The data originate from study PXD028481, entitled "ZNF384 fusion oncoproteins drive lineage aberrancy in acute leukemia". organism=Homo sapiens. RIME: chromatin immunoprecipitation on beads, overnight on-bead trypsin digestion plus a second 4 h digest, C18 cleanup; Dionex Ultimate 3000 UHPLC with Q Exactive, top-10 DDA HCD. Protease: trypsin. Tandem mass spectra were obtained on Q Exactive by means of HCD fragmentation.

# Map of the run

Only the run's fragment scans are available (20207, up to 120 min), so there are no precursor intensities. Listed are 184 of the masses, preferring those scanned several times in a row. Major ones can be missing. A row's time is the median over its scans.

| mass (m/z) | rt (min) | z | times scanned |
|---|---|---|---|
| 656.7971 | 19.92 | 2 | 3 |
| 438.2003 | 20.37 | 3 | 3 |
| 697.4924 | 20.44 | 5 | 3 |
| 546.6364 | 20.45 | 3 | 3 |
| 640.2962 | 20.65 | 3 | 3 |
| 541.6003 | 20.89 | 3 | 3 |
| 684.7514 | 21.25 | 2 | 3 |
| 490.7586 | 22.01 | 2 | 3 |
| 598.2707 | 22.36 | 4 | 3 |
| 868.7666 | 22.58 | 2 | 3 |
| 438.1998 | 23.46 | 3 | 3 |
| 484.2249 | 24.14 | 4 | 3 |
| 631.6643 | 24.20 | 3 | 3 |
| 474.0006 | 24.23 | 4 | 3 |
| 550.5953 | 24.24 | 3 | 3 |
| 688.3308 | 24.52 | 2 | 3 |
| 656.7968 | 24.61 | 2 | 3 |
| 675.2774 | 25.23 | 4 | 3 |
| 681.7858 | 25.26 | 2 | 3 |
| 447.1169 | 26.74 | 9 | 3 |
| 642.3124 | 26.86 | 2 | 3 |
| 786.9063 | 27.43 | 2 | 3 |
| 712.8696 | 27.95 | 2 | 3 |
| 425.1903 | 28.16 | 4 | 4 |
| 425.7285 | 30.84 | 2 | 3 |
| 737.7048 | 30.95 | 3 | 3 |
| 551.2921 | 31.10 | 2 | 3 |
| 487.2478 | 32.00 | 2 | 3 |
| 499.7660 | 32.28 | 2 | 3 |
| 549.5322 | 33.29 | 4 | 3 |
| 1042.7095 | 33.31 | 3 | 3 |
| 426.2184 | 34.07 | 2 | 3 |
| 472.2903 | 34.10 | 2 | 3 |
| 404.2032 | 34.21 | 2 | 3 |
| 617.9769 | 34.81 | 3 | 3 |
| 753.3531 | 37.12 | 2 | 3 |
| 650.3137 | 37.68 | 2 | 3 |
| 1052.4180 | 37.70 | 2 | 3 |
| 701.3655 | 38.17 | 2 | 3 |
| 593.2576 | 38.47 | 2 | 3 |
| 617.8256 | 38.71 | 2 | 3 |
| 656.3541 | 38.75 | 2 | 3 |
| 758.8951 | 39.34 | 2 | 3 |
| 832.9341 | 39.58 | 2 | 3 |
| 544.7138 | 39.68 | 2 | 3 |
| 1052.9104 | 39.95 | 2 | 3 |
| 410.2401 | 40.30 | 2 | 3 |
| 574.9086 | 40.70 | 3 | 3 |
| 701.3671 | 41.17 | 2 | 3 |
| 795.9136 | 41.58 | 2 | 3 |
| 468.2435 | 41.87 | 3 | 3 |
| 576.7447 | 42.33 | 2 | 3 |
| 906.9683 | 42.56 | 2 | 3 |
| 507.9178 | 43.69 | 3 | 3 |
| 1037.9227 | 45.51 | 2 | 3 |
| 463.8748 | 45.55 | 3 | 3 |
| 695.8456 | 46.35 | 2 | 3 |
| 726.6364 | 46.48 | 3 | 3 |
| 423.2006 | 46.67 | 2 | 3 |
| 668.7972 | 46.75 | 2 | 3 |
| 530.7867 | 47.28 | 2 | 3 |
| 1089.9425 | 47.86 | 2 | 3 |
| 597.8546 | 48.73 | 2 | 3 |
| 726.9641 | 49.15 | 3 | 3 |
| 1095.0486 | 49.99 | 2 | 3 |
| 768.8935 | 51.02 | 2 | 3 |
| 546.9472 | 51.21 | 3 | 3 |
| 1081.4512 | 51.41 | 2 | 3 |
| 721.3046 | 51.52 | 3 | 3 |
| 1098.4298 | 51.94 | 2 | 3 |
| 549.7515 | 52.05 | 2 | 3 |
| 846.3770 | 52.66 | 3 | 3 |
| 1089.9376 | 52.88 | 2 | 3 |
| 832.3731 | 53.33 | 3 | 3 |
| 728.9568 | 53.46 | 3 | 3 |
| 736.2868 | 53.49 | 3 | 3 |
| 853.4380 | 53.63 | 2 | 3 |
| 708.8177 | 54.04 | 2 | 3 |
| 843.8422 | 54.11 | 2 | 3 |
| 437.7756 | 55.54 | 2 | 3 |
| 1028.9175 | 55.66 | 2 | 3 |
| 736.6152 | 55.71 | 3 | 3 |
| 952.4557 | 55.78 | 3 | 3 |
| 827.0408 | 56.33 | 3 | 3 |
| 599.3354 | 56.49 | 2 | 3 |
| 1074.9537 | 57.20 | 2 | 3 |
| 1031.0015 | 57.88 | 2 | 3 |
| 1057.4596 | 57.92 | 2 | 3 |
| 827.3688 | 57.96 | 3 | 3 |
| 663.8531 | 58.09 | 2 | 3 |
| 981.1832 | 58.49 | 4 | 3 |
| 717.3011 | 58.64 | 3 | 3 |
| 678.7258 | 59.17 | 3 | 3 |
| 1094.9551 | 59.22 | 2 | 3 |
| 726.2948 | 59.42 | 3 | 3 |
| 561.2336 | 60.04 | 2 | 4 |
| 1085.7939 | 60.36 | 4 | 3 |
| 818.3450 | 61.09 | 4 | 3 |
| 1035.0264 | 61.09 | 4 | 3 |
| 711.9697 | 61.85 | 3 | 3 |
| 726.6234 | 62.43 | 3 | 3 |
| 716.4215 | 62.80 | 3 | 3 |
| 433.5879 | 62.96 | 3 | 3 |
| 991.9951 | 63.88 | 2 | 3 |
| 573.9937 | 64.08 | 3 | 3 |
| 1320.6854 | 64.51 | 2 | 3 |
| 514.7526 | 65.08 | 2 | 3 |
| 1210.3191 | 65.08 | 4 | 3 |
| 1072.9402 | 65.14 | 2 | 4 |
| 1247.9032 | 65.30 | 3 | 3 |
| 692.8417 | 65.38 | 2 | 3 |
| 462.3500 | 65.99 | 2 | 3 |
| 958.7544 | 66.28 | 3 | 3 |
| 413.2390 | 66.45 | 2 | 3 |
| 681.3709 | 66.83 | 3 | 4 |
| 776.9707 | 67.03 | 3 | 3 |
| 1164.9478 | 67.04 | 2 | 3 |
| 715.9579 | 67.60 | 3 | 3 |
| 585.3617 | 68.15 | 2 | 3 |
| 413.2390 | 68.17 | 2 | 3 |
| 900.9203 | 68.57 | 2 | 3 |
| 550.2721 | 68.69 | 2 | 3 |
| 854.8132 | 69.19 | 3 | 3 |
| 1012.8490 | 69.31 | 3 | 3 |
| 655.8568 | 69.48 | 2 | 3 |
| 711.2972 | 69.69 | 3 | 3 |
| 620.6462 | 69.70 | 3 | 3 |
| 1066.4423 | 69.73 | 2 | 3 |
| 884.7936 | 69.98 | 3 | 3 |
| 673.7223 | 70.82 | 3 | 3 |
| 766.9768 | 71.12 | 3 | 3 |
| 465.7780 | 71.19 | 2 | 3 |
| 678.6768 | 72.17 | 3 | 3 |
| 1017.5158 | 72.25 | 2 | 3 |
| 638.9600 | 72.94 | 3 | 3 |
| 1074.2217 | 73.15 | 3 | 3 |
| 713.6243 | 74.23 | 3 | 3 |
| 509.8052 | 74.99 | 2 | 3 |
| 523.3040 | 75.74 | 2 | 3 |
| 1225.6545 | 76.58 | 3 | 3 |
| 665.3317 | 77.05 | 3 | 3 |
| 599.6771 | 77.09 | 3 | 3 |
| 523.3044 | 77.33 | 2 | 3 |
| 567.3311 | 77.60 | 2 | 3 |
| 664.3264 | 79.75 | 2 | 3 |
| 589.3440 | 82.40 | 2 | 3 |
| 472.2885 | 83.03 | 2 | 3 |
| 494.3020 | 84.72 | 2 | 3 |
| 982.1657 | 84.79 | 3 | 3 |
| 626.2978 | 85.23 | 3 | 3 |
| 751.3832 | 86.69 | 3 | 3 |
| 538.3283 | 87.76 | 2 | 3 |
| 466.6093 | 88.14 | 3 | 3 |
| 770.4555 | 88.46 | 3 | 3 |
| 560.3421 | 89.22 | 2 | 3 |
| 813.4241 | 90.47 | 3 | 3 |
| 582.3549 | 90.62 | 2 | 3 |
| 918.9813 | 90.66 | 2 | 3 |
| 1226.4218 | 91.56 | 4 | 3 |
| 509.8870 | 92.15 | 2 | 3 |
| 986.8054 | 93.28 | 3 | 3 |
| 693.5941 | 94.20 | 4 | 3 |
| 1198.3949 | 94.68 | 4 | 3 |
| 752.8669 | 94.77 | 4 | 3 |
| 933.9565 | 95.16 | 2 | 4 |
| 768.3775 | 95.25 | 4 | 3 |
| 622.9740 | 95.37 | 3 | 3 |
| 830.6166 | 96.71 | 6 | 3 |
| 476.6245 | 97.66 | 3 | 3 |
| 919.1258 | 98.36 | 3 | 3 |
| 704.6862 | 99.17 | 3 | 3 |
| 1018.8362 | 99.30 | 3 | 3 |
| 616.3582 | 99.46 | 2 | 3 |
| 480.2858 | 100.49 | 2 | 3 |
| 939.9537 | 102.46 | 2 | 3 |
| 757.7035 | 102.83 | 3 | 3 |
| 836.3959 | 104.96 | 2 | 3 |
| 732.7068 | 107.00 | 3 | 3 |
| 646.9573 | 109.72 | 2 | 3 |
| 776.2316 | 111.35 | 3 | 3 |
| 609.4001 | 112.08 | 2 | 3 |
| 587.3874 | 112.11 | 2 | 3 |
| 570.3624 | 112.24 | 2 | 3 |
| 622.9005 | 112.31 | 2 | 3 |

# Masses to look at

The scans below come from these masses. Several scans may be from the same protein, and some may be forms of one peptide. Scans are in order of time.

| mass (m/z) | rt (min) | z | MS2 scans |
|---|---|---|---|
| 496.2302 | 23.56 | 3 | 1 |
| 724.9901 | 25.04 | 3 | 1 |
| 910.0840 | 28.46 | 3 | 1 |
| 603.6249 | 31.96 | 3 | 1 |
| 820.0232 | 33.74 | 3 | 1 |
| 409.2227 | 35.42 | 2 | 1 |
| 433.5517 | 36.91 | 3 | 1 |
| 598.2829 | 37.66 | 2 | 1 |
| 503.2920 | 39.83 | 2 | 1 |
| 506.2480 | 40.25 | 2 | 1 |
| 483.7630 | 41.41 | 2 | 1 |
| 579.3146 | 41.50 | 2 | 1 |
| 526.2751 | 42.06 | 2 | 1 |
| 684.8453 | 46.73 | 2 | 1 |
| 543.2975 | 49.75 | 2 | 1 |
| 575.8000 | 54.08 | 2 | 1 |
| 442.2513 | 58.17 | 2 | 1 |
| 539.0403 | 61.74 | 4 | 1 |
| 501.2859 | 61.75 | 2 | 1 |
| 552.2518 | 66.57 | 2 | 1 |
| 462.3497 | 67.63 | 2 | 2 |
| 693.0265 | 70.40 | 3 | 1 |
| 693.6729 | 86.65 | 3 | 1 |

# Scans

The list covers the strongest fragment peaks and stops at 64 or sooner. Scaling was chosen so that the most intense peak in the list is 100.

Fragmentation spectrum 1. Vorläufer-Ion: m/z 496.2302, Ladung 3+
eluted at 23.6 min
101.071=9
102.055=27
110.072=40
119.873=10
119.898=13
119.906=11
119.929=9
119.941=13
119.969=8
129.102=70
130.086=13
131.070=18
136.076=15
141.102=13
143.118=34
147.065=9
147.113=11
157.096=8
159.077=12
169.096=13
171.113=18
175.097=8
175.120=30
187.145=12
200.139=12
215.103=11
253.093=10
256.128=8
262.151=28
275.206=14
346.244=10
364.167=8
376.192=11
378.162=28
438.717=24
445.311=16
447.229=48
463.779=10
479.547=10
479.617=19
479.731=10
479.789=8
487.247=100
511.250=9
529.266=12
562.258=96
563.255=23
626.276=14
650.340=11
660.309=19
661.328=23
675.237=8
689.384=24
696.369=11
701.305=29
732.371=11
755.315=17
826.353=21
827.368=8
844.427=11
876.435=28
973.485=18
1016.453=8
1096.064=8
Fragment matches: y4+ at 447.229, y1+ at 175.120, y2+ at 262.151, immonium E at 102.055, y7+ at 826.353, b6+ at 660.309, immonium Y at 136.076, b5+ at 529.266, y3+ at 376.192, b5-H2O+ at 511.250, b5-H2O++ at 256.128
Interpretation: KVEGDMYESANSR picked at isotope +1 (secure, 99%)
Protein: CREB-binding protein (CREBBP, Q92793)

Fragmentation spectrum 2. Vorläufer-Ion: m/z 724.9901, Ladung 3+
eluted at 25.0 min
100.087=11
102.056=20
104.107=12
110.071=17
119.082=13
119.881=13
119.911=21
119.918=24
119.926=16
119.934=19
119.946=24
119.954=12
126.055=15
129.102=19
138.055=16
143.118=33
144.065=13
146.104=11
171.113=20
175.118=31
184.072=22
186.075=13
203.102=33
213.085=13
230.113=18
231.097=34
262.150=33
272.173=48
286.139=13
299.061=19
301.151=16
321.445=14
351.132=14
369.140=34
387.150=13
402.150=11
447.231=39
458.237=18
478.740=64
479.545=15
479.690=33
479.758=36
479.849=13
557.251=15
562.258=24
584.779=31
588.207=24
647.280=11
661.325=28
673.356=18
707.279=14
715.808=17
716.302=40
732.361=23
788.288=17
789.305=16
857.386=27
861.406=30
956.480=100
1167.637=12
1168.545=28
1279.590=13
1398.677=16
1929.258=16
Fragment matches: y9+ at 956.480, y9++ at 478.740, y2+ at 272.173, b2+ at 231.097, a2+ at 203.102, y1+ at 175.118, y11++ at 584.779, y11+ at 1168.545, y16++ at 857.386, immonium E at 102.056, y6+ at 673.356, y4+ at 458.237, internal TQA at 301.151, y13+ at 1398.677, y12-H2O+ at 1279.590, b2-H2O+ at 213.085
Interpretation: TETQAEDTEPDPGESKGEPR (probable, 90%)
Protein: CREB-binding protein (CREBBP, Q92793)

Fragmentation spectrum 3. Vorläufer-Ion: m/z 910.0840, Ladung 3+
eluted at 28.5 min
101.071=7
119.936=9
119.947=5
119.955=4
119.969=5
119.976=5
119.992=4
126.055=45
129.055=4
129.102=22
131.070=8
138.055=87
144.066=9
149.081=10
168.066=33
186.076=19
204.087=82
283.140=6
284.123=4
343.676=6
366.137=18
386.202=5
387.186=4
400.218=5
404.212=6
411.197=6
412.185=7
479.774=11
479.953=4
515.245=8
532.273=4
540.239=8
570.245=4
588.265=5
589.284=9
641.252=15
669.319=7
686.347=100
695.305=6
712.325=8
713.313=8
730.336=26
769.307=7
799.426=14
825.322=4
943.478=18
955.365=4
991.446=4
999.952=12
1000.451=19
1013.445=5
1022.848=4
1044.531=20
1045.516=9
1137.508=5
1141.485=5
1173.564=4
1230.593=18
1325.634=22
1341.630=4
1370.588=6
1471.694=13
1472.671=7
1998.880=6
Fragment matches: y6+ at 686.347, b7+ at 730.336, y1-H2O+ at 129.102, y10+ at 1044.531, y19++ M+1 at 1000.451, y9+ at 943.478, y12+ at 1230.593, internal PGEQND at 641.252, y7+ at 799.426, y19++ at 999.952, y5+ at 589.284, b5+ at 515.245, b7-H2O+ at 712.325, b7-NH3+ at 713.313, internal PGQQE at 540.239, immonium Q at 101.071, internal QPGE at 412.185, y6-NH3+ at 669.319, b13+ at 1370.588, internal QPG at 283.140, y6++ at 343.676, y3+ at 404.212, y19+ at 1998.880, internal PGQQ at 411.197, b10+ at 1013.445, b4+ at 400.218, y3-H2O+ at 386.202, y11+ at 1173.564, internal PGE at 284.123, y4+ at 532.273, y19-NH3++ at 991.446, y3-NH3+ at 387.186, y13-NH3+ at 1341.630
Interpretation: AAKEDSQPGEQNDQGETGSLPGQQEK (secure, 99%)
Protein: Zinc finger and BTB domain-containing protein 40 (ZBTB40, Q9NUA8)

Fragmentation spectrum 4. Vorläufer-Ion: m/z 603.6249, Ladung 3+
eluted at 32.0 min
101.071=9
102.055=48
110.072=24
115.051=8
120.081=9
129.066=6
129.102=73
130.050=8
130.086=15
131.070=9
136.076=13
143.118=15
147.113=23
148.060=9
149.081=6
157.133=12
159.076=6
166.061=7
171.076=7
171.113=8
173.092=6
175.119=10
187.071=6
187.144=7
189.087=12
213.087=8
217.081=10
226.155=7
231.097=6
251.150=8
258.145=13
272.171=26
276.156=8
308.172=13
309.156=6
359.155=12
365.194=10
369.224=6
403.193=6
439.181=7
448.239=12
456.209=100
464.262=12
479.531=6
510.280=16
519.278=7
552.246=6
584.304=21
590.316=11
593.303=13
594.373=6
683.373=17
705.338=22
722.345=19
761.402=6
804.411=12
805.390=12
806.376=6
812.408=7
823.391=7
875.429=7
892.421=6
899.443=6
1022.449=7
Fragment matches: y4+ at 456.209, immonium E at 102.055, immonium H at 110.072, y5+ at 584.304, b7+ at 722.345, y6+ at 683.373, a2+ at 143.118, b3+ at 308.172, b6+ at 593.303, b5+ at 464.262, y3+ at 359.155, b8-H2O+ at 805.390, b4+ at 365.194, y1+ at 148.060, b2+ at 171.113, y1-H2O+ at 130.050, y7+ at 812.408, y4-NH3+ at 439.181, b8+ at 823.391, internal PPN at 309.156, b8-H2O++ at 403.193, b9-H2O+ at 892.421, y8+ at 899.443
Interpretation: AVHGVEETSSEVKPPNE (secure, 99%)
Protein: UPF0461 protein C5orf24 (C5orf24, Q7Z6I8)

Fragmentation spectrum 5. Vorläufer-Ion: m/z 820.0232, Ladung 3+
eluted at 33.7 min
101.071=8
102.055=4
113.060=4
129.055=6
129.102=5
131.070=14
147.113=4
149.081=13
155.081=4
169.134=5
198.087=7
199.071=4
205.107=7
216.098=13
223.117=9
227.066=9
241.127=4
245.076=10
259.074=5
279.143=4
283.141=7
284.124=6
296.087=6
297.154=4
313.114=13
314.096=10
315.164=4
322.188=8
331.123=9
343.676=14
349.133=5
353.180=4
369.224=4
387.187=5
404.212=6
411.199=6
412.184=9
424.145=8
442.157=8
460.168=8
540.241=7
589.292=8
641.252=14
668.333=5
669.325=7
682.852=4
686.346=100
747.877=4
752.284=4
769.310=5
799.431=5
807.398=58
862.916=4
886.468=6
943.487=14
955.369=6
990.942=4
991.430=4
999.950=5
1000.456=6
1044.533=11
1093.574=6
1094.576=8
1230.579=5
Relative to scan 3, this peptide measures about 270.18 Da lighter. The peaks in common include scan 3's y5+, y6+, y6++, y7+, y9+, y10+, y12+ and y19++.
Fragment matches: y6+ at 686.346, y6++ at 343.676, internal PGEQND at 641.252, y9+ at 943.487, internal DSQ-H2O at 313.114, internal SQ at 216.098, y10+ at 1044.533, b2+ at 245.076, b3-H2O+ at 314.096, internal DSQ at 331.123, internal QPGE at 412.184, b2-H2O+ at 227.066, b4+ at 460.168, immonium Q at 101.071, b4-H2O+ at 442.157, y5+ at 589.292, internal QPG at 283.141, internal PGQQE at 540.241, internal SQ-H2O at 198.087, y6-NH3+ at 669.325, y19++ M+1 at 1000.456, internal PGE at 284.124, internal PGQQ at 411.199, y8+ at 886.468, y3+ at 404.212, y1-H2O+ at 129.102, y7+ at 799.431, y12+ at 1230.579, y19++ at 999.950, y6-H2O+ at 668.333, y3-NH3+ at 387.187, y1+ at 147.113, a1+ at 102.055, y19-H2O++ at 990.942, y19-NH3++ at 991.430, internal PG at 155.081
Interpretation: EDSQPGEQNDQGETGSLPGQQEK (secure, 99%)
Protein: Zinc finger and BTB domain-containing protein 40 (ZBTB40, Q9NUA8)

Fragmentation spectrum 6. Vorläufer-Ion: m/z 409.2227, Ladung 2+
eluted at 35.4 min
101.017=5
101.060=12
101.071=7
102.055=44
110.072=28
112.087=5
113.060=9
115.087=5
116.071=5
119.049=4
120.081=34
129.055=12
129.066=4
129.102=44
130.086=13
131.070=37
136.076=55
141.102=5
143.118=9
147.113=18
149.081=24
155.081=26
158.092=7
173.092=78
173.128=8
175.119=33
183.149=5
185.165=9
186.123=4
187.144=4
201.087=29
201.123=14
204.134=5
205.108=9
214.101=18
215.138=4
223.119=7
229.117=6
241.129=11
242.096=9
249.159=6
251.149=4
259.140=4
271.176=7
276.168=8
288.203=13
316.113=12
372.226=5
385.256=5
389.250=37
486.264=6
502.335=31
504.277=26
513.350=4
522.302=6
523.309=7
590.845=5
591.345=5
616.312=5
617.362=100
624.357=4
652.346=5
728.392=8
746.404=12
Fragment matches: y5+ at 617.362, a2+ at 173.092, immonium E at 102.055, y3+ at 389.250, y4+ at 502.335, b2+ at 201.087, y2+ at 288.203, y6+ at 746.404, b3+ at 316.113, y6-H2O+ at 728.392, y2-NH3+ at 271.176, internal DITR at 486.264, y3-NH3+ at 372.226, immonium R-NH3 at 112.087
Interpretation: AEDITRL (secure, 99%)
Protein: Homeobox protein Hox-C4 (HOXC4, P09017)

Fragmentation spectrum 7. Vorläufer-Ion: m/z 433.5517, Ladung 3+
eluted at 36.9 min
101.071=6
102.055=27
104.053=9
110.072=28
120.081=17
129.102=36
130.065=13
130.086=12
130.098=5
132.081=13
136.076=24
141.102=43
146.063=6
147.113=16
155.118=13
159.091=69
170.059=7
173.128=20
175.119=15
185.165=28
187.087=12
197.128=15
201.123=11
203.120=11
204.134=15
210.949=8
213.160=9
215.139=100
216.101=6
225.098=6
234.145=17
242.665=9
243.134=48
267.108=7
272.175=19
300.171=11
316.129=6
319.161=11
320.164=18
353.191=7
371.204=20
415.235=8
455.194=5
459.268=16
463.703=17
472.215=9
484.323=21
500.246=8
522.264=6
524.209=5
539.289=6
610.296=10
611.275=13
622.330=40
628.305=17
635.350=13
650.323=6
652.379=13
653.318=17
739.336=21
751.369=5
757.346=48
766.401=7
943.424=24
Fragment matches: a2+ at 215.139, immonium W at 159.091, y6+ at 757.346, b2+ at 243.134, y1-H2O+ at 129.102, immonium H at 110.072, immonium E at 102.055, y7+ at 943.424, y6-H2O+ at 739.336, y3+ at 371.204, internal LW-CO at 272.175, y2+ at 234.145, y7-NH3++ at 463.703, y5+ at 628.305, y1+ at 147.113, y5-NH3+ at 611.275, y1-NH3+ at 130.086, internal LW at 300.171, y5-H2O+ at 610.296, y7++ at 472.215, y4+ at 500.246, y3-H2O+ at 353.191, internal EH at 267.108, internal HS at 225.098, internal WE at 316.129, immonium Q at 101.071, internal EQEH at 524.209
Interpretation: IELWEQEHSK (secure, 99%)
Protein: Protein regulator of cytokinesis 1 (PRC1, O43663)

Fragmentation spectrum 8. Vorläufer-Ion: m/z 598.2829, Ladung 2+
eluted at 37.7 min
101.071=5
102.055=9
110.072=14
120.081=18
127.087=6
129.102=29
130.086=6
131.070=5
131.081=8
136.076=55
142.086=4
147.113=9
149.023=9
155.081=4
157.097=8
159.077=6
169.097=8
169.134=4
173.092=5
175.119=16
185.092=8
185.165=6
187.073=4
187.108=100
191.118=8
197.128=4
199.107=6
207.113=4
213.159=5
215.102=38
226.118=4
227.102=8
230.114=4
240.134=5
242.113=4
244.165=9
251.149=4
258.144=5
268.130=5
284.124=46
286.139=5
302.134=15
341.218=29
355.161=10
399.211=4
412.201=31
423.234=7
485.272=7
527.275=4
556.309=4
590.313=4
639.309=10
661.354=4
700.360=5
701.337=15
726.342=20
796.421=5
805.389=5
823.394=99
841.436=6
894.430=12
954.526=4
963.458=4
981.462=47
Fragment matches: a2+ at 187.108, y7+ at 823.394, y9+ at 981.462, b3-H2O+ at 284.124, b2+ at 215.102, y7++ at 412.201, y6+ at 726.342, immonium F at 120.081, y1+ at 175.119, b3+ at 302.134, y8+ at 894.430, y5+ at 639.309, b4-H2O+ at 355.161, immonium E at 102.055, internal PS-CO at 157.097, internal SA-CO at 131.081, internal PS at 185.092, internal AP at 169.097, y3+ at 423.234, internal SA at 159.077, internal VSA-H2O at 240.134, internal VSA at 258.144, y7-H2O+ at 805.389, y9-H2O+ at 963.458
Interpretation: DVSAPSSETFR (secure, 99%)
Protein: Zinc finger and BTB domain-containing protein 40 (ZBTB40, Q9NUA8)

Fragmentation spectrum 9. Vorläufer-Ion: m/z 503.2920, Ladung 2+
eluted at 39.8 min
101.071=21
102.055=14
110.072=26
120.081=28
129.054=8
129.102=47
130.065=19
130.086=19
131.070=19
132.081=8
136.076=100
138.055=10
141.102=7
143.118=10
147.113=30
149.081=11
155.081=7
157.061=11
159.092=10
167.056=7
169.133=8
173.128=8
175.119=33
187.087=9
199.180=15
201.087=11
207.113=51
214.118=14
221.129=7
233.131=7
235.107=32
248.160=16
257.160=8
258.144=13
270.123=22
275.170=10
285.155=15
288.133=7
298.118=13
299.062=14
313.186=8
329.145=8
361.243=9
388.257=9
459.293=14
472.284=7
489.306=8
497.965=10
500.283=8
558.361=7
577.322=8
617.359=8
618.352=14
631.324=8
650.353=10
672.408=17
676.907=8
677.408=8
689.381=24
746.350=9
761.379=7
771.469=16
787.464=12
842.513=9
Fragment matches: immonium Y at 136.076, a2+ at 207.113, y1-H2O+ at 129.102, b2+ at 235.107, y1+ at 147.113, immonium Q at 101.071, y1-NH3+ at 130.086, y6+ at 672.408, y7+ at 771.469, internal AVN at 285.155, y4+ at 459.293, y2-NH3+ at 258.144, y2+ at 275.170, y3+ at 388.257, y8+ at 842.513, internal VNV at 313.186, y2-H2O+ at 257.160, y5+ at 558.361
Interpretation: YAVNVALQK (secure, 99%)
Protein: Fanconi anemia group I protein (FANCI, Q9NVI1)

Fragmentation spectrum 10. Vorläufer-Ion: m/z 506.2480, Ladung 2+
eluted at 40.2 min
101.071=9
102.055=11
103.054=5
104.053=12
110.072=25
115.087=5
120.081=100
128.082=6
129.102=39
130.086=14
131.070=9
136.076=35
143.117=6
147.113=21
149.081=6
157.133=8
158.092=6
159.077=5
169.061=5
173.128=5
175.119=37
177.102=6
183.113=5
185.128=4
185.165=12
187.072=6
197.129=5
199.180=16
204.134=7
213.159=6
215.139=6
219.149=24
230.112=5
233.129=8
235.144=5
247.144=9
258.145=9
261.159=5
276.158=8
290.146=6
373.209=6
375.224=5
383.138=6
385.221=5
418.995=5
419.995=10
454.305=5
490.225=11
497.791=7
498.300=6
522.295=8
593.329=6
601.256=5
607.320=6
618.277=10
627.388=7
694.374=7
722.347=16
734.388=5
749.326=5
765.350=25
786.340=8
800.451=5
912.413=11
Fragment matches: immonium F at 120.081, y1+ at 175.119, y6+ at 765.350, a2+ at 219.149, b6+ at 722.347, immonium E at 102.055, y4+ at 490.225, y7+ at 912.413, y5+ at 618.277, b2+ at 247.144, immonium Q at 101.071, y1-NH3+ at 158.092, y2+ at 290.146, y5-NH3+ at 601.256
Interpretation: VFFQAEDR (probable, 95%)
Protein: Activator of basal transcription 1 (ABT1, Q9ULW3)

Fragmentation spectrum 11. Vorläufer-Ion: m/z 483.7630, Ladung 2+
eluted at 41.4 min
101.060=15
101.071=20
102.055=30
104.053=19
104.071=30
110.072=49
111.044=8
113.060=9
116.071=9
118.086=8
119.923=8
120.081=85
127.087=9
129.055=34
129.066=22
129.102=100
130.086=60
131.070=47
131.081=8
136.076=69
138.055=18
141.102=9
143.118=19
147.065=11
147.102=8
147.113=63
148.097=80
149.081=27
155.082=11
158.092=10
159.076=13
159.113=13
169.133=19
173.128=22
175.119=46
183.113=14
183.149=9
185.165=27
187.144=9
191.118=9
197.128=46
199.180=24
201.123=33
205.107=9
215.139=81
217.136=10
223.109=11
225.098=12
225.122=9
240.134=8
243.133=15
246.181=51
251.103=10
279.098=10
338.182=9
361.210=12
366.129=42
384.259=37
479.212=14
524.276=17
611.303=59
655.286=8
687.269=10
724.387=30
Fragment matches: y1-H2O+ at 129.102, a2+ at 215.139, immonium Y at 136.076, y1+ at 147.113, y1-NH3+ at 130.086, y5+ at 611.303, y2+ at 246.181, internal SYD at 366.129, y6+ at 724.387, a1+ at 102.055, y4+ at 524.276, b2+ at 243.133, internal ISYD at 479.212, y3+ at 361.210, b2-H2O+ at 225.122
Interpretation: EIISYDVK (secure, 99%)
Protein: N-acylneuraminate cytidylyltransferase (CMAS, Q8NFW8)

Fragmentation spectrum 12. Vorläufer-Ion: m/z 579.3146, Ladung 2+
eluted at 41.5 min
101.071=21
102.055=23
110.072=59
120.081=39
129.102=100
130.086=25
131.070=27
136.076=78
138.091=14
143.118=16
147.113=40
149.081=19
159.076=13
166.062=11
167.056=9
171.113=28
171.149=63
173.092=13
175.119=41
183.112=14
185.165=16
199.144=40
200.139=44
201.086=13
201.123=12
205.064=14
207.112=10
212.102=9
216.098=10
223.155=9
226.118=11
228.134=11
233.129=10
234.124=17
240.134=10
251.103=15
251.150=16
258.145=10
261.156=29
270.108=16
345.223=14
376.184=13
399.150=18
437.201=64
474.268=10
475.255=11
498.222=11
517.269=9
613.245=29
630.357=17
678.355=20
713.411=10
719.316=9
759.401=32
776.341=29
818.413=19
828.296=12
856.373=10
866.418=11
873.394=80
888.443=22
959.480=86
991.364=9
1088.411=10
Fragment matches: y8+ at 959.480, a2+ at 171.149, y1+ at 175.119, b2+ at 199.144, y6+ at 759.401, immonium E at 102.055, y7+ at 888.443, y5+ at 630.357, y4+ at 517.269
Interpretation: VVAEELENVR (secure, 99%)
Protein: F-box only protein 22 (FBXO22, Q8NEZ5)

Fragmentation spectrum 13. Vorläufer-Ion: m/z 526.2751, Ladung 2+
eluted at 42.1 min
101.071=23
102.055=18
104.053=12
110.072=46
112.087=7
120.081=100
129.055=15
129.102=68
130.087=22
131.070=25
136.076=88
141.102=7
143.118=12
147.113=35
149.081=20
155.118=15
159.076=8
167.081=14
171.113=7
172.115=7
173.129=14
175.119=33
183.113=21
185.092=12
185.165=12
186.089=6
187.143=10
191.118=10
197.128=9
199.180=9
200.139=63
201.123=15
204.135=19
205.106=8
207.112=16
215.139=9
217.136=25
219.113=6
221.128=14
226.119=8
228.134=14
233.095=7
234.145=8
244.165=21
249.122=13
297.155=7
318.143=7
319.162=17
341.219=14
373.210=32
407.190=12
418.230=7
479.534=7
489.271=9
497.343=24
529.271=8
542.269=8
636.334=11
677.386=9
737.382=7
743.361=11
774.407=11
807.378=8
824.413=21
Fragment matches: immonium F at 120.081, y1-H2O+ at 129.102, a2+ at 200.139, y1+ at 147.113, y1-NH3+ at 130.087, y8+ at 824.413, y2+ at 204.135, y3+ at 319.162, b2+ at 228.134, internal STFA at 407.190, y6+ at 636.334, y5+ at 489.271, y4+ at 418.230, y7+ at 737.382, b3-H2O+ at 297.155
Interpretation: NLSTFAVDGK (secure, 99%)
Protein: Glutamine amidotransferase-like class 1 domain-containing protein 3, mitochondrial (GATD3, P0DPI2)

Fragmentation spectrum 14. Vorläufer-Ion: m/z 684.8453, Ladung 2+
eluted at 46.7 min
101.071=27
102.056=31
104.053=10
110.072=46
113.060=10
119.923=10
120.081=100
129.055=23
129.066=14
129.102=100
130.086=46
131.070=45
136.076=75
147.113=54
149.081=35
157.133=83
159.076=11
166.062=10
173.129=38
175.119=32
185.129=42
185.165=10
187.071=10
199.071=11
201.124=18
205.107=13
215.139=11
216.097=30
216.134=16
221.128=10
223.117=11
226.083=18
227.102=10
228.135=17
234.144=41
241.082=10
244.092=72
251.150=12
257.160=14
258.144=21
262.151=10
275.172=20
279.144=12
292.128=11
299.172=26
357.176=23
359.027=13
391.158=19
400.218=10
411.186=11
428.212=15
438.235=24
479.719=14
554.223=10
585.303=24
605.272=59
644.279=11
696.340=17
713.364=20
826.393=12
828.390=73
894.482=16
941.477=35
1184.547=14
Fragment matches: y1-H2O+ at 129.102, immonium F at 120.081, a2+ at 157.133, immonium Y at 136.076, y6+ at 828.390, internal NE at 244.092, y1+ at 147.113, y1-NH3+ at 130.086, b2+ at 185.129, y7+ at 941.477, immonium E at 102.056, internal NE-CO at 216.097, immonium Q at 101.071, b3+ at 299.172, y4+ at 585.303, y3+ at 438.235, internal LNE at 357.176, y2-NH3+ at 258.144, y5+ at 713.364, y2+ at 275.172, internal NE-H2O at 226.083, y5-NH3+ at 696.340, internal LN at 228.135, b4+ at 428.212, y2-H2O+ at 257.160, b4-NH3+ at 411.186, internal YQ at 292.128, internal N(+0.98)QFY at 554.223, a4+ at 400.218
Interpretation: ALNEIN(+0.98)QFYQK (secure, 99%)
Protein: Alpha-S2-casein (CSN1S2, P02663, Bos taurus), a common contaminant

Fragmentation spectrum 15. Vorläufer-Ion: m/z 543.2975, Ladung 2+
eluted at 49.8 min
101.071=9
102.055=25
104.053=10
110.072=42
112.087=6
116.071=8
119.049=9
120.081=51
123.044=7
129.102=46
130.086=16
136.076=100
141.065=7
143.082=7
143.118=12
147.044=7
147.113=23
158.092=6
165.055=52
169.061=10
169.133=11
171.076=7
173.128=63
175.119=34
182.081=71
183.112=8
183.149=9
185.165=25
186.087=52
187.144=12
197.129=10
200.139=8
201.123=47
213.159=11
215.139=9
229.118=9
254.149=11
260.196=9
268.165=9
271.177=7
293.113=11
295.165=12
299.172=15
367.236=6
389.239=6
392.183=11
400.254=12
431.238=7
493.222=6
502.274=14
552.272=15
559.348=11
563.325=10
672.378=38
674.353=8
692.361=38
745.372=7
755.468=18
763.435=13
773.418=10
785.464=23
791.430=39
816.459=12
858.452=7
Fragment matches: immonium Y at 136.076, y1+ at 182.081, b7+ at 791.430, b6+ at 692.361, immonium E at 102.055, a7+ at 763.435, y2+ at 295.165, b4+ at 400.254, internal VYE at 392.183, b5+ at 563.325, b7-H2O+ at 773.418, b2-NH3+ at 183.112, b2+ at 200.139, b6-H2O+ at 674.353
Interpretation: KATVYEVIY (secure, 99%)
Protein: Transducin-like enhancer protein 3 (TLE3, Q04726) (or a close relative)

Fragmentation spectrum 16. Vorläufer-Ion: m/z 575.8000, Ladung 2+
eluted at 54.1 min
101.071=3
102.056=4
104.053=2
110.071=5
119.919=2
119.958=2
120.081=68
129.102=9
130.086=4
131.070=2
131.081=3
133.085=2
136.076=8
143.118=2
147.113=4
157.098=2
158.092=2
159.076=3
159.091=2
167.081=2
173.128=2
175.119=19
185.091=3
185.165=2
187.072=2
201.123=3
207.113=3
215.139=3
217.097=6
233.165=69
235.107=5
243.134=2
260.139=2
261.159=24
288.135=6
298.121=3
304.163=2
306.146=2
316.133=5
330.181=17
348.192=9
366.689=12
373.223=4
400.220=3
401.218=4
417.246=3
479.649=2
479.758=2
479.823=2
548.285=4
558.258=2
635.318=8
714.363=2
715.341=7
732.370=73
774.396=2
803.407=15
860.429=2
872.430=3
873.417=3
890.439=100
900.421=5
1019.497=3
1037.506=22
Fragment matches: y8+ at 890.439, y6+ at 732.370, a2+ at 233.165, immonium F at 120.081, b2+ at 261.159, y9+ at 1037.506, y1+ at 175.119, b3-H2O+ at 330.181, y7+ at 803.407, y6++ at 366.689, b3+ at 348.192, y5+ at 635.318, y6-NH3+ at 715.341, internal FS-H2O at 217.097, internal FSA-H2O at 288.135, internal PSM at 316.133, internal FS at 235.107, immonium E at 102.056, b4-H2O+ at 401.218, y4+ at 548.285, internal SA at 159.076, y8-H2O+ at 872.430, internal PS at 185.091, y9-H2O+ at 1019.497, internal SA-CO at 131.081, internal FS-CO at 207.113, internal PSM-H2O at 298.121, y8-NH3+ at 873.417, y3+ at 417.246, internal LE-CO at 215.139, y3-NH3+ at 400.220, internal PSMLE at 558.258, y6-H2O+ at 714.363, internal FSA at 306.146, immonium M at 104.053, internal PS-CO at 157.098, y2+ at 304.163, y1-NH3+ at 158.092, internal LE at 243.134, internal PS-H2O at 167.081
Interpretation: IFSAPSMLER (secure, 99%)
Protein: Zinc finger and BTB domain-containing protein 40 (ZBTB40, Q9NUA8)

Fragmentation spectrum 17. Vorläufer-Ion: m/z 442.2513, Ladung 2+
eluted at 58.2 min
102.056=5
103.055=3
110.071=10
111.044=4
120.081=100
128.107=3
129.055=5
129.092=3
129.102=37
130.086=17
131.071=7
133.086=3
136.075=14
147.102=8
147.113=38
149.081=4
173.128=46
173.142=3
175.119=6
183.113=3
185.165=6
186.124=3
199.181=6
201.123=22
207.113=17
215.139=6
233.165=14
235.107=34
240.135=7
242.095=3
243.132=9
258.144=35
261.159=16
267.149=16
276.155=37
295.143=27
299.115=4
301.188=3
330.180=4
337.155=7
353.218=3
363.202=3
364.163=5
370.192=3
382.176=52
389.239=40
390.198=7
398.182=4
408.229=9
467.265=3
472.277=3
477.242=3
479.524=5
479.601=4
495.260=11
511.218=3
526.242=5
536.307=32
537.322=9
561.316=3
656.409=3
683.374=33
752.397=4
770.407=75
Fragment matches: immonium F at 120.081, y6+ at 770.407, internal SFF at 382.176, a2+ at 173.128, y3+ at 389.239, y1+ at 147.113, y1-H2O+ at 129.102, y2+ at 276.155, y2-H2O+ at 258.144, internal SF at 235.107, y5+ at 683.374, y4+ at 536.307, internal FF at 295.143, b2+ at 201.123, internal SF-CO at 207.113, y1-NH3+ at 130.086, internal FF-CO at 267.149, internal FL at 261.159, internal FL-CO at 233.165, b4+ at 495.260, internal FFL at 408.229, internal LE at 243.132, internal FLE at 390.198, internal LE-CO at 215.139, immonium E at 102.056, internal SFF-H2O at 364.163, y6-H2O+ at 752.397, b3-H2O+ at 330.180, b2-H2O+ at 183.113, a4+ at 467.265
Interpretation: ISFFLEK (secure, 99%)
Protein: Sororin (CDCA5, Q96FF9)

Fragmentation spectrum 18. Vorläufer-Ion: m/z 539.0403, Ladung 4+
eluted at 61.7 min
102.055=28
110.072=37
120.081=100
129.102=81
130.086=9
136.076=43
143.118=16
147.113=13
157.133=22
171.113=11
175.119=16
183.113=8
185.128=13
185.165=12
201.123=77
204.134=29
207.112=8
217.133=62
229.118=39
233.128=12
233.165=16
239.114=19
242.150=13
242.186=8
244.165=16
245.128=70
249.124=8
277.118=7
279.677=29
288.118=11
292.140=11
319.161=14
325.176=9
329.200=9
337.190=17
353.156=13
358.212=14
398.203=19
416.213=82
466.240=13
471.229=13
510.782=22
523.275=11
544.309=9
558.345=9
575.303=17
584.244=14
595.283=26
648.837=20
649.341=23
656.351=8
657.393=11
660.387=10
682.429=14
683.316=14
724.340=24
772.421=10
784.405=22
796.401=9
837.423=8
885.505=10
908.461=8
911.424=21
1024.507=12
Fragment matches: immonium F at 120.081, y4+ at 416.213, y1-H2O+ at 129.102, a2+ at 201.123, immonium Y at 136.076, b2+ at 229.118, immonium H at 110.072, y2+ at 204.134, immonium E at 102.055, internal PFLPGH at 649.341, y14++ at 784.405, y4-H2O+ at 398.203, internal PFL at 358.212, y3+ at 319.161, internal PGHYE at 584.244, internal PGHYEV at 683.316, y1+ at 147.113, internal PGH at 292.140, y6+ at 657.393, y14+++ at 523.275, y8+ at 885.505, y7+ at 772.421, y1-NH3+ at 130.086, y6++ at 329.200, y5+ at 544.309
Interpretation: VEPFLPGHYEVLDLKPN(+0.98)GK (secure, 98%)
Protein: Asparagine synthetase [glutamine-hydrolyzing] (ASNS, P08243)

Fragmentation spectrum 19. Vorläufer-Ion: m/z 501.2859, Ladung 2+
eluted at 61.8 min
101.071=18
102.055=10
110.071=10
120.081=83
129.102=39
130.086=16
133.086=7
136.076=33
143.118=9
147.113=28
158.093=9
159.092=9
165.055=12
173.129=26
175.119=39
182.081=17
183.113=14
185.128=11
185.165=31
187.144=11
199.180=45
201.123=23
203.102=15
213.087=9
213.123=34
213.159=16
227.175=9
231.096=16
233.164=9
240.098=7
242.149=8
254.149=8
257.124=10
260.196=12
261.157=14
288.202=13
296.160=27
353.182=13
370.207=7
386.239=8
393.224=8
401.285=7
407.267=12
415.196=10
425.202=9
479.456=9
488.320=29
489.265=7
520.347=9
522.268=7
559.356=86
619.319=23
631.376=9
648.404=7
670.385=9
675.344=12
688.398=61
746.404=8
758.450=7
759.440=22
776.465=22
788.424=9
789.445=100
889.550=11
Fragment matches: y7+ at 789.445, y5+ at 559.356, y6+ at 688.398, y1+ at 175.119, b2+ at 213.123, y4+ at 488.320, b3-H2O+ at 296.160, y2+ at 288.202, a2+ at 185.128, immonium E at 102.055, y6-H2O+ at 670.385, y1-NH3+ at 158.093, b4-H2O+ at 425.202, y3+ at 401.285
Interpretation: (+42.01)-AVTEASLLR (secure, 99%)
Protein: E3 ubiquitin-protein ligase FANCL (FANCL, Q9NW38)
Looks chimeric with: LLQQLFLK, 2+, precursor 501.82. Ions: y1+ at 147.113, b2+ at 227.175, y2+ at 260.196, y3+ at 407.267, y4+ at 520.347, y5+ at 648.404, y6+ at 776.465, y7+ at 889.550

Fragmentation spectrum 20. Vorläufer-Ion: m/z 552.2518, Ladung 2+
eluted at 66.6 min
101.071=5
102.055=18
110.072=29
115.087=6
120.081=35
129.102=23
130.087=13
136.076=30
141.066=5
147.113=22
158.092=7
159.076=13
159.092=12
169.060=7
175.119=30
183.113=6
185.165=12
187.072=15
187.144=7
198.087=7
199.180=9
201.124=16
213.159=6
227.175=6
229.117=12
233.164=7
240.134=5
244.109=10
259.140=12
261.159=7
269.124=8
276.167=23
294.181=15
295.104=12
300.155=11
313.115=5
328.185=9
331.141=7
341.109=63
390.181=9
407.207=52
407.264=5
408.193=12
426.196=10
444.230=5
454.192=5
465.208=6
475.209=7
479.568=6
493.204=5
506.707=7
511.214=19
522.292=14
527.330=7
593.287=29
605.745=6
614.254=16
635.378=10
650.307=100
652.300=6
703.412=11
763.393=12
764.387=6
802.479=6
Fragment matches: y5+ at 650.307, b4+ at 341.109, y3+ at 407.207, y1+ at 175.119, y4+ at 593.287, y2+ at 276.167, b6+ at 511.214, internal DL-CO at 201.124, internal DL at 229.117, y2-NH3+ at 259.140, y6+ at 763.393, immonium W at 159.092, internal GW at 244.109, a5+ at 426.196, y3-NH3+ at 390.181, b2+ at 169.060, y1-NH3+ at 158.092, a3+ at 198.087, b5+ at 454.192, immonium Q at 101.071, a4+ at 313.115, b6-H2O+ at 493.204, a2+ at 141.066
Interpretation: (-17.03)-QGGDLGWMTR (secure, 99%)
Protein: Peptidyl-prolyl cis-trans isomerase NIMA-interacting 4 (PIN4, Q9Y237)

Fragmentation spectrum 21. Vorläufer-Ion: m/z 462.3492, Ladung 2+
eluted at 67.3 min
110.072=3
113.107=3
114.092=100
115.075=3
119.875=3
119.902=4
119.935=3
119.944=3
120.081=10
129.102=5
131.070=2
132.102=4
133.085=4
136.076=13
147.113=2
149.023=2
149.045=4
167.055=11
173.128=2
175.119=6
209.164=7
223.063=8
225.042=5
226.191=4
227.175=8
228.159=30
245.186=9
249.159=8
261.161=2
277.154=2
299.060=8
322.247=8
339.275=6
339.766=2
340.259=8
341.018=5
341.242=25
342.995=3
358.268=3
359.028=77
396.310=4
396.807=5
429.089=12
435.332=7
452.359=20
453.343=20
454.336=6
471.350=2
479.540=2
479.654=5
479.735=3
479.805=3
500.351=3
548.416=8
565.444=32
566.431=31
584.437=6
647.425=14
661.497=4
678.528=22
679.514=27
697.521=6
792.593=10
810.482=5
Fragment matches: none made
Interpretation: not identified

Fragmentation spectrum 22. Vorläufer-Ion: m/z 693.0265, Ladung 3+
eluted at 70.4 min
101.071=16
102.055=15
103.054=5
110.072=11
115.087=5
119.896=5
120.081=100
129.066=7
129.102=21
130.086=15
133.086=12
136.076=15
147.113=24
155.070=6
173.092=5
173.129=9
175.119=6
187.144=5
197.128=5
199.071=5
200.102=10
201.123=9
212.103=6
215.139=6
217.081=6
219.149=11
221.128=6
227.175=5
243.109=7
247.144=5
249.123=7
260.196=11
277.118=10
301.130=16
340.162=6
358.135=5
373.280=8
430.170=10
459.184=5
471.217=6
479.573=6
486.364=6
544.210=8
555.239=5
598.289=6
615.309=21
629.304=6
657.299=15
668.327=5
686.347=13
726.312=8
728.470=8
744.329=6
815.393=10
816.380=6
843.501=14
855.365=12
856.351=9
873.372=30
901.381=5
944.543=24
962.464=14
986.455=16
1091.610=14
Fragment matches: immonium F at 120.081, b7+ at 873.372, y1+ at 147.113, y8+ at 944.543, y1-H2O+ at 129.102, b8+ at 986.455, b2+ at 301.130, immonium Q at 101.071, b5+ at 657.299, immonium Y at 136.076, immonium E at 102.055, y1-NH3+ at 130.086, y9+ at 1091.610, y7+ at 843.501, b7-H2O+ at 855.365, y2+ at 260.196, immonium H at 110.072, b3+ at 430.170, b7-NH3+ at 856.351, internal LS-CO at 173.129, internal LS at 201.123, y6+ at 728.470, b4+ at 544.210, y3+ at 373.280, b6-H2O+ at 726.312, internal NQ at 243.109, internal FT at 249.123, b6+ at 744.329, y4+ at 486.364, internal SE at 217.081, a5+ at 629.304, internal FT-CO at 221.128, internal DNQI at 471.217, y3++ at 187.144, internal TDNQ at 459.184, internal SE-H2O at 199.071, internal IL at 227.175, internal DNQ at 358.135
Interpretation: YHENLSEIFTDNQILLK (secure, 99%)
Protein: Zinc finger and BTB domain-containing protein 40 (ZBTB40, Q9NUA8)

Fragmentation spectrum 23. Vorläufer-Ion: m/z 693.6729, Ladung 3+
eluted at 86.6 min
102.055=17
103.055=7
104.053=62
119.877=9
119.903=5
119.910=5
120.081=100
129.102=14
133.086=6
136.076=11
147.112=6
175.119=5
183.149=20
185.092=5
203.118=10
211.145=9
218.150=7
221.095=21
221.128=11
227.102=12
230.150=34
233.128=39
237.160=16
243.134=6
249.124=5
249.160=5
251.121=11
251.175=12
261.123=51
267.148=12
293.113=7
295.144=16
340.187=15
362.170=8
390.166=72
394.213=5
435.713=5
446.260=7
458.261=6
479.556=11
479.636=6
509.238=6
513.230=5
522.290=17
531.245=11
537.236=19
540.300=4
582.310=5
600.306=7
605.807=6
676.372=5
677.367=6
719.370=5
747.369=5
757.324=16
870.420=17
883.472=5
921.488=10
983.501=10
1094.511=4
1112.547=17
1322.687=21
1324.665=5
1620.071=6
Fragment matches: immonium F at 120.081, internal PYE at 390.166, immonium M at 104.053, b12+ at 1322.687, y2+ at 221.095, internal PYEF at 537.236, immonium E at 102.055, b8+ at 870.420, b10+ at 1112.547, internal PEL at 340.187, immonium Y at 136.076, b5+ at 531.245, b9+ at 983.501, internal PIPYE at 600.306, internal PELLE at 582.310, internal PIPYEF at 747.369, b8++ at 435.713, b5-H2O+ at 513.230
Interpretation: TN(+0.98)GKEPELLEPIPYEFMA (favoured, 70%); none of these (outside chance, 30%)
Protein: Large ribosomal subunit protein eL21 (RPL21, P46778), if the peptide is right

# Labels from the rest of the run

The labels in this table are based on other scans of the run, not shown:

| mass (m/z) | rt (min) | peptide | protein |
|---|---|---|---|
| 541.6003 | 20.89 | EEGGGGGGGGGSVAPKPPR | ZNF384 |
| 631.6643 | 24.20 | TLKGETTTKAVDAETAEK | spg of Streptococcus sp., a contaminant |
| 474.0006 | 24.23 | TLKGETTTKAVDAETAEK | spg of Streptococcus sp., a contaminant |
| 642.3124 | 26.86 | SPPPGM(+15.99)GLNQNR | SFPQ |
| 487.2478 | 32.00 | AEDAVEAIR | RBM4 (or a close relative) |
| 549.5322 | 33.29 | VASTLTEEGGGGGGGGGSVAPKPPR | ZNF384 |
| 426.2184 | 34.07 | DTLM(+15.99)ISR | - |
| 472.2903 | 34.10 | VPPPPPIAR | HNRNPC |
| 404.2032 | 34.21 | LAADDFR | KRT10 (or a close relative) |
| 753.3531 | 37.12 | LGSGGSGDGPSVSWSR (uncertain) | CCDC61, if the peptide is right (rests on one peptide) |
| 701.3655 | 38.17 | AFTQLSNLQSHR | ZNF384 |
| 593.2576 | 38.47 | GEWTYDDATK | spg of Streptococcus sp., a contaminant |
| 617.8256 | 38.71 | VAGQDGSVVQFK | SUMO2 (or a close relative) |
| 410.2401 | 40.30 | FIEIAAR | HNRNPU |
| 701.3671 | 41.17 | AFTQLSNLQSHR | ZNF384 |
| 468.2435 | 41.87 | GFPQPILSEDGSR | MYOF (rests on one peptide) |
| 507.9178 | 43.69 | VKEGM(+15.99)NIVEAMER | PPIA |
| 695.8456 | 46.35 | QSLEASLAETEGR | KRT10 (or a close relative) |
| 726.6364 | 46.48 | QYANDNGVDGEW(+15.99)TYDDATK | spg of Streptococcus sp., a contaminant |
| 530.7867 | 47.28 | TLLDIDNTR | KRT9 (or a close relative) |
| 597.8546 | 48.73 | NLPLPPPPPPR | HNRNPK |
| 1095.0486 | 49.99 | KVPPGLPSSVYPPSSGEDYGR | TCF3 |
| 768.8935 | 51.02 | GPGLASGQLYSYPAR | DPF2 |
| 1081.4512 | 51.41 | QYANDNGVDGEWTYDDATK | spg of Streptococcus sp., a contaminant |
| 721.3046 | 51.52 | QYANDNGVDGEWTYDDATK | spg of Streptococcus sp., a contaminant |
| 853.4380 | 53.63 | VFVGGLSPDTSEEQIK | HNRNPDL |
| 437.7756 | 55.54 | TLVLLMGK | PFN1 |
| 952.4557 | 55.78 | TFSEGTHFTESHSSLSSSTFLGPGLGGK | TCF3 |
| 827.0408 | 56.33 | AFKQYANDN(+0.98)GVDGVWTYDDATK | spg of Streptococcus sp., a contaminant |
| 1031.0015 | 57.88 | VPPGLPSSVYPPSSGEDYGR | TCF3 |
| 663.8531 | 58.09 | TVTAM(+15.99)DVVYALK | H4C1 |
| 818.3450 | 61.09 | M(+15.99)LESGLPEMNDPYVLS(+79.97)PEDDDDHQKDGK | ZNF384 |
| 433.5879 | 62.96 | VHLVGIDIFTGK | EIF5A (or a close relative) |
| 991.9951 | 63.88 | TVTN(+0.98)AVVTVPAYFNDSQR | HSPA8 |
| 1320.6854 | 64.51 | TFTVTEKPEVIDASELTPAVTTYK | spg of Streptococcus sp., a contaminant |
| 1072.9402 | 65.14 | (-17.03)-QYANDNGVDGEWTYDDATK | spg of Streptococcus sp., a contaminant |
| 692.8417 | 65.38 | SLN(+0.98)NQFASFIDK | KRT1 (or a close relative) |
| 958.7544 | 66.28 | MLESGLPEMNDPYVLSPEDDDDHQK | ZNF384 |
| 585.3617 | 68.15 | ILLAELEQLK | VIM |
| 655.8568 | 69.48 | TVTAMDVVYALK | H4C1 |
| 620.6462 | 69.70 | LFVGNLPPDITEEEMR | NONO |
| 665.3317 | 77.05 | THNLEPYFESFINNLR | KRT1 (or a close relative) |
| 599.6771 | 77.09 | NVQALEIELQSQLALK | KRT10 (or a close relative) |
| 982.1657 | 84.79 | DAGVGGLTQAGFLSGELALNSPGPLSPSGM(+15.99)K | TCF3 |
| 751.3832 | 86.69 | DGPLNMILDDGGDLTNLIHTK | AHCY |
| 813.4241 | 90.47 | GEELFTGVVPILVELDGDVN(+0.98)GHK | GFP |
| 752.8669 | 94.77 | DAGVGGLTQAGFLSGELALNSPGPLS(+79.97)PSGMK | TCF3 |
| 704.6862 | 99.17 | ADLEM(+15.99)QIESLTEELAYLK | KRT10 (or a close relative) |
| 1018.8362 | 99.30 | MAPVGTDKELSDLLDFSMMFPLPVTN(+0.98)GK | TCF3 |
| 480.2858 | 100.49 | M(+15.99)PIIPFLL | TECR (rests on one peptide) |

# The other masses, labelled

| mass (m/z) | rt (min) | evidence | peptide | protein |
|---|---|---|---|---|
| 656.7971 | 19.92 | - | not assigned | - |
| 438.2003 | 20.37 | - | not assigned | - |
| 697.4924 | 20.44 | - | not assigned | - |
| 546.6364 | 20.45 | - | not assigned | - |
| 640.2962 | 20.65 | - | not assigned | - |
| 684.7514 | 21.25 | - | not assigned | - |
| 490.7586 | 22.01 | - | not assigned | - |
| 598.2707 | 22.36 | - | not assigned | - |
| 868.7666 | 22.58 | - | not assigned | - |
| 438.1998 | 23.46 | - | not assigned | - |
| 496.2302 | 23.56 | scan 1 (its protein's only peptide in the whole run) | KVEGDMYESANSR picked at isotope +1 | CREBBP (rests on one peptide) |
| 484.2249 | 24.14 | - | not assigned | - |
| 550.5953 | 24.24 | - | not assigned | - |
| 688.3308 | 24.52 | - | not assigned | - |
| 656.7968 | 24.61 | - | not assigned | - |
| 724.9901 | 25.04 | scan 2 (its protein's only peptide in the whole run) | TETQAEDTEPDPGESKGEPR | CREBBP (rests on one peptide) |
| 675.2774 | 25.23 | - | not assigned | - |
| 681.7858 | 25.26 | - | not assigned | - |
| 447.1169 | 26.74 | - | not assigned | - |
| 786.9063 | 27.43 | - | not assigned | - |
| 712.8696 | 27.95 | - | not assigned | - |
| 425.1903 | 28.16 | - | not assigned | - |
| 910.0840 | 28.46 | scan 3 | AAKEDSQPGEQNDQGETGSLPGQQEK | ZBTB40 |
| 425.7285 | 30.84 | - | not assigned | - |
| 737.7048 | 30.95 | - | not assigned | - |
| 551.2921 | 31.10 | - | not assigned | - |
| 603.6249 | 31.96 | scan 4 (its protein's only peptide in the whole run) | AVHGVEETSSEVKPPNE | C5orf24 (rests on one peptide) |
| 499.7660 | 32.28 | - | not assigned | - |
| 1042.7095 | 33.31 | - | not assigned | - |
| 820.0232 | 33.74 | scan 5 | EDSQPGEQNDQGETGSLPGQQEK | ZBTB40 |
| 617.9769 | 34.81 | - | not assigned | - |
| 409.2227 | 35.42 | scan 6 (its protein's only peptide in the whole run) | AEDITRL | HOXC4 (rests on one peptide) |
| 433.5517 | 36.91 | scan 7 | IELWEQEHSK | PRC1 |
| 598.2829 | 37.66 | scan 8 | DVSAPSSETFR | ZBTB40 |
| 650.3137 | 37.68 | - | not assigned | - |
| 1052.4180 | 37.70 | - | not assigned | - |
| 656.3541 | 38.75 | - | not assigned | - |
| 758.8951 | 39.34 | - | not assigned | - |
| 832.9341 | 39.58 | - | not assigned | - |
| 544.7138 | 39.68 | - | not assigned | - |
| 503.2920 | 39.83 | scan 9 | YAVNVALQK | FANCI |
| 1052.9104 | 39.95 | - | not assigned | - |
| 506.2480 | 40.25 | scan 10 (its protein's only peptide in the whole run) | VFFQAEDR | ABT1 (rests on one peptide) |
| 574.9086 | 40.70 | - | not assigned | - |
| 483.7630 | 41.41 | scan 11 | EIISYDVK | CMAS |
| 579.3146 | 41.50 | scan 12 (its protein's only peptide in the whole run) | VVAEELENVR | FBXO22 (rests on one peptide) |
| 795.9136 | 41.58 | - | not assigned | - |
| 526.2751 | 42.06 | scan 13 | NLSTFAVDGK | GATD3 |
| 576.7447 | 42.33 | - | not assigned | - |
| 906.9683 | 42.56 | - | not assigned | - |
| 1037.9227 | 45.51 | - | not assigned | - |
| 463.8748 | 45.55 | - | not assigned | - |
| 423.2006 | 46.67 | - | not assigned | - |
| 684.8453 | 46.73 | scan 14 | ALNEIN(+0.98)QFYQK | CSN1S2 of Bos taurus, a contaminant |
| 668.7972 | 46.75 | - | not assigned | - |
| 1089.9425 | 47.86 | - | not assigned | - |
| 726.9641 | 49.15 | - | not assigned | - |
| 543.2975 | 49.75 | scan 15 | KATVYEVIY | TLE3 (or a close relative) |
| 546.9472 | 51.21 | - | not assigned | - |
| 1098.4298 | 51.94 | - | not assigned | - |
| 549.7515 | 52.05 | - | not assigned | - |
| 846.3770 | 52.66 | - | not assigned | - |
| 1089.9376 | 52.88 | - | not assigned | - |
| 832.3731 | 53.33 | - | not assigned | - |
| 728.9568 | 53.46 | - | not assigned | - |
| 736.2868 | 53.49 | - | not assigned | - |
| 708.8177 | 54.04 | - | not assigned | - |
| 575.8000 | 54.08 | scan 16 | IFSAPSMLER | ZBTB40 |
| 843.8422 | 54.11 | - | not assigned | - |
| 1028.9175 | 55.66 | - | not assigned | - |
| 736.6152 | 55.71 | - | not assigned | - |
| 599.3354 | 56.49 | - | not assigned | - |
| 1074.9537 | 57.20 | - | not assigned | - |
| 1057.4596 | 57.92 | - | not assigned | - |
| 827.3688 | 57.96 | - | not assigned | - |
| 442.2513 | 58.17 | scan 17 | ISFFLEK | CDCA5 |
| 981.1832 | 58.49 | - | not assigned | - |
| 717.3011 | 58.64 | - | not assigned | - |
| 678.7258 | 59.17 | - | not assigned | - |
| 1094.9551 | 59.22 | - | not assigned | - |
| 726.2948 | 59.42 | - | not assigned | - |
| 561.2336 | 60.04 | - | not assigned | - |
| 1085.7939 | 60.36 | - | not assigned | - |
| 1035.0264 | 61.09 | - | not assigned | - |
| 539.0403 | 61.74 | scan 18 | VEPFLPGHYEVLDLKPN(+0.98)GK | ASNS |
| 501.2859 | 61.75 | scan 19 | (+42.01)-AVTEASLLR | FANCL |
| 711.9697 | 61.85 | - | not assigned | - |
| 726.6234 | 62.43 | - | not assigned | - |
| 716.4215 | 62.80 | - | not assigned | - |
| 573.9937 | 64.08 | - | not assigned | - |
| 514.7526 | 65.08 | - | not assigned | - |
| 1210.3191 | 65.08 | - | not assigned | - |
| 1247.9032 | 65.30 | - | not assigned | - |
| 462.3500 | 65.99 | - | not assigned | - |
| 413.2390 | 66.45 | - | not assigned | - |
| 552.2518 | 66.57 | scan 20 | (-17.03)-QGGDLGWMTR | PIN4 |
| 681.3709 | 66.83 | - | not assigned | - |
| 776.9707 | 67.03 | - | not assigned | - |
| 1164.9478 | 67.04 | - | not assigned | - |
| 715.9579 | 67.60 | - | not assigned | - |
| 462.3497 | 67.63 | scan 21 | not assigned | - |
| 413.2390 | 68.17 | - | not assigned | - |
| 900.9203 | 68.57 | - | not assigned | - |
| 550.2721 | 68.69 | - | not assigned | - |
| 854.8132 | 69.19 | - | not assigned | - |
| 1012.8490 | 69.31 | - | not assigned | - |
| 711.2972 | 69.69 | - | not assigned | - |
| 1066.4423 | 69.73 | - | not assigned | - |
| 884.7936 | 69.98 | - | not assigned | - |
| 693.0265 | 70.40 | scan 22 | YHENLSEIFTDNQILLK | ZBTB40 |
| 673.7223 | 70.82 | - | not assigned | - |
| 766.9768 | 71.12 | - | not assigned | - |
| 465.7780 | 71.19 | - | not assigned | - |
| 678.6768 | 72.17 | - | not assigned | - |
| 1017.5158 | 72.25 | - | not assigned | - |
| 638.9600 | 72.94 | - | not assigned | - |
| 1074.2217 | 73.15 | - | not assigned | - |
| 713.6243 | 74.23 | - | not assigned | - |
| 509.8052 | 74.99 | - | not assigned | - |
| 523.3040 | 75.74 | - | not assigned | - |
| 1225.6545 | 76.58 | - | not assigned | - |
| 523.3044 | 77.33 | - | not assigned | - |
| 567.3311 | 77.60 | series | likely an ethoxylated polymer, in a series with steps of C2H4O | - |
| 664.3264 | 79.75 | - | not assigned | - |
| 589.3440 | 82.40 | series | likely an ethoxylated polymer, in a series with steps of C2H4O | - |
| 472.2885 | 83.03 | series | likely an ethoxylated polymer, in a series with steps of C2H4O | - |
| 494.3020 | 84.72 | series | likely an ethoxylated polymer, in a series with steps of C2H4O | - |
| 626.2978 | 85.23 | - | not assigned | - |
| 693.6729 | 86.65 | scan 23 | TN(+0.98)GKEPELLEPIPYEFMA (uncertain) | RPL21, if the peptide is right |
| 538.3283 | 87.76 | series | likely an ethoxylated polymer, in a series with steps of C2H4O | - |
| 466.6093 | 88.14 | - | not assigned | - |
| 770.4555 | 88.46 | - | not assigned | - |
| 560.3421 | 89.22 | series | likely an ethoxylated polymer, in a series with steps of C2H4O | - |
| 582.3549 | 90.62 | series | likely an ethoxylated polymer, in a series with steps of C2H4O | - |
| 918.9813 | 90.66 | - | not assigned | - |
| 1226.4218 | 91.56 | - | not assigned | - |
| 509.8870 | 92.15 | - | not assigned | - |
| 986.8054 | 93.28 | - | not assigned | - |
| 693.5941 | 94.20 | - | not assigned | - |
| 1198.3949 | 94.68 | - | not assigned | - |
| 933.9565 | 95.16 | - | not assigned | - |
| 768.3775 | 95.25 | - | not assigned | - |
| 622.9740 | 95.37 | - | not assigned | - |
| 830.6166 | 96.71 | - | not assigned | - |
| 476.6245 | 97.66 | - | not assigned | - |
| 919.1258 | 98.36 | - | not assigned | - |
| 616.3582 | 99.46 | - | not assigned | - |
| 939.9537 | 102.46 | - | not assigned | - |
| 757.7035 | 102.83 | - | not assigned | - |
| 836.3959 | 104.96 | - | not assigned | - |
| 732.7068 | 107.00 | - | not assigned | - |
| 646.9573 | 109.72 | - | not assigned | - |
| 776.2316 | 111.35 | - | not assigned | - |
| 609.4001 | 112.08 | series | likely an ethoxylated polymer, in a series with steps of C2H4O | - |
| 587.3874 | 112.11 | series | likely an ethoxylated polymer, in a series with steps of C2H4O | - |
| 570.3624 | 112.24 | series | likely an ethoxylated polymer, in a series with steps of C2H4O | - |
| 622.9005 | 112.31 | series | likely an ethoxylated polymer, in a series with steps of C2H4O | - |

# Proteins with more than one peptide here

- Scans 1 and 2: 2 peptides of CREB-binding protein (CREBBP, Q92793). These scans cover residues 635-647 and 999-1018 of its 2442 residues.
- Scans 3, 5, 8, 16 and 22: 5 peptides of Zinc finger and BTB domain-containing protein 40 (ZBTB40, Q9NUA8). These scans cover residues 128-138, 469-485, 698-723 and 986-995 of its 1239 residues.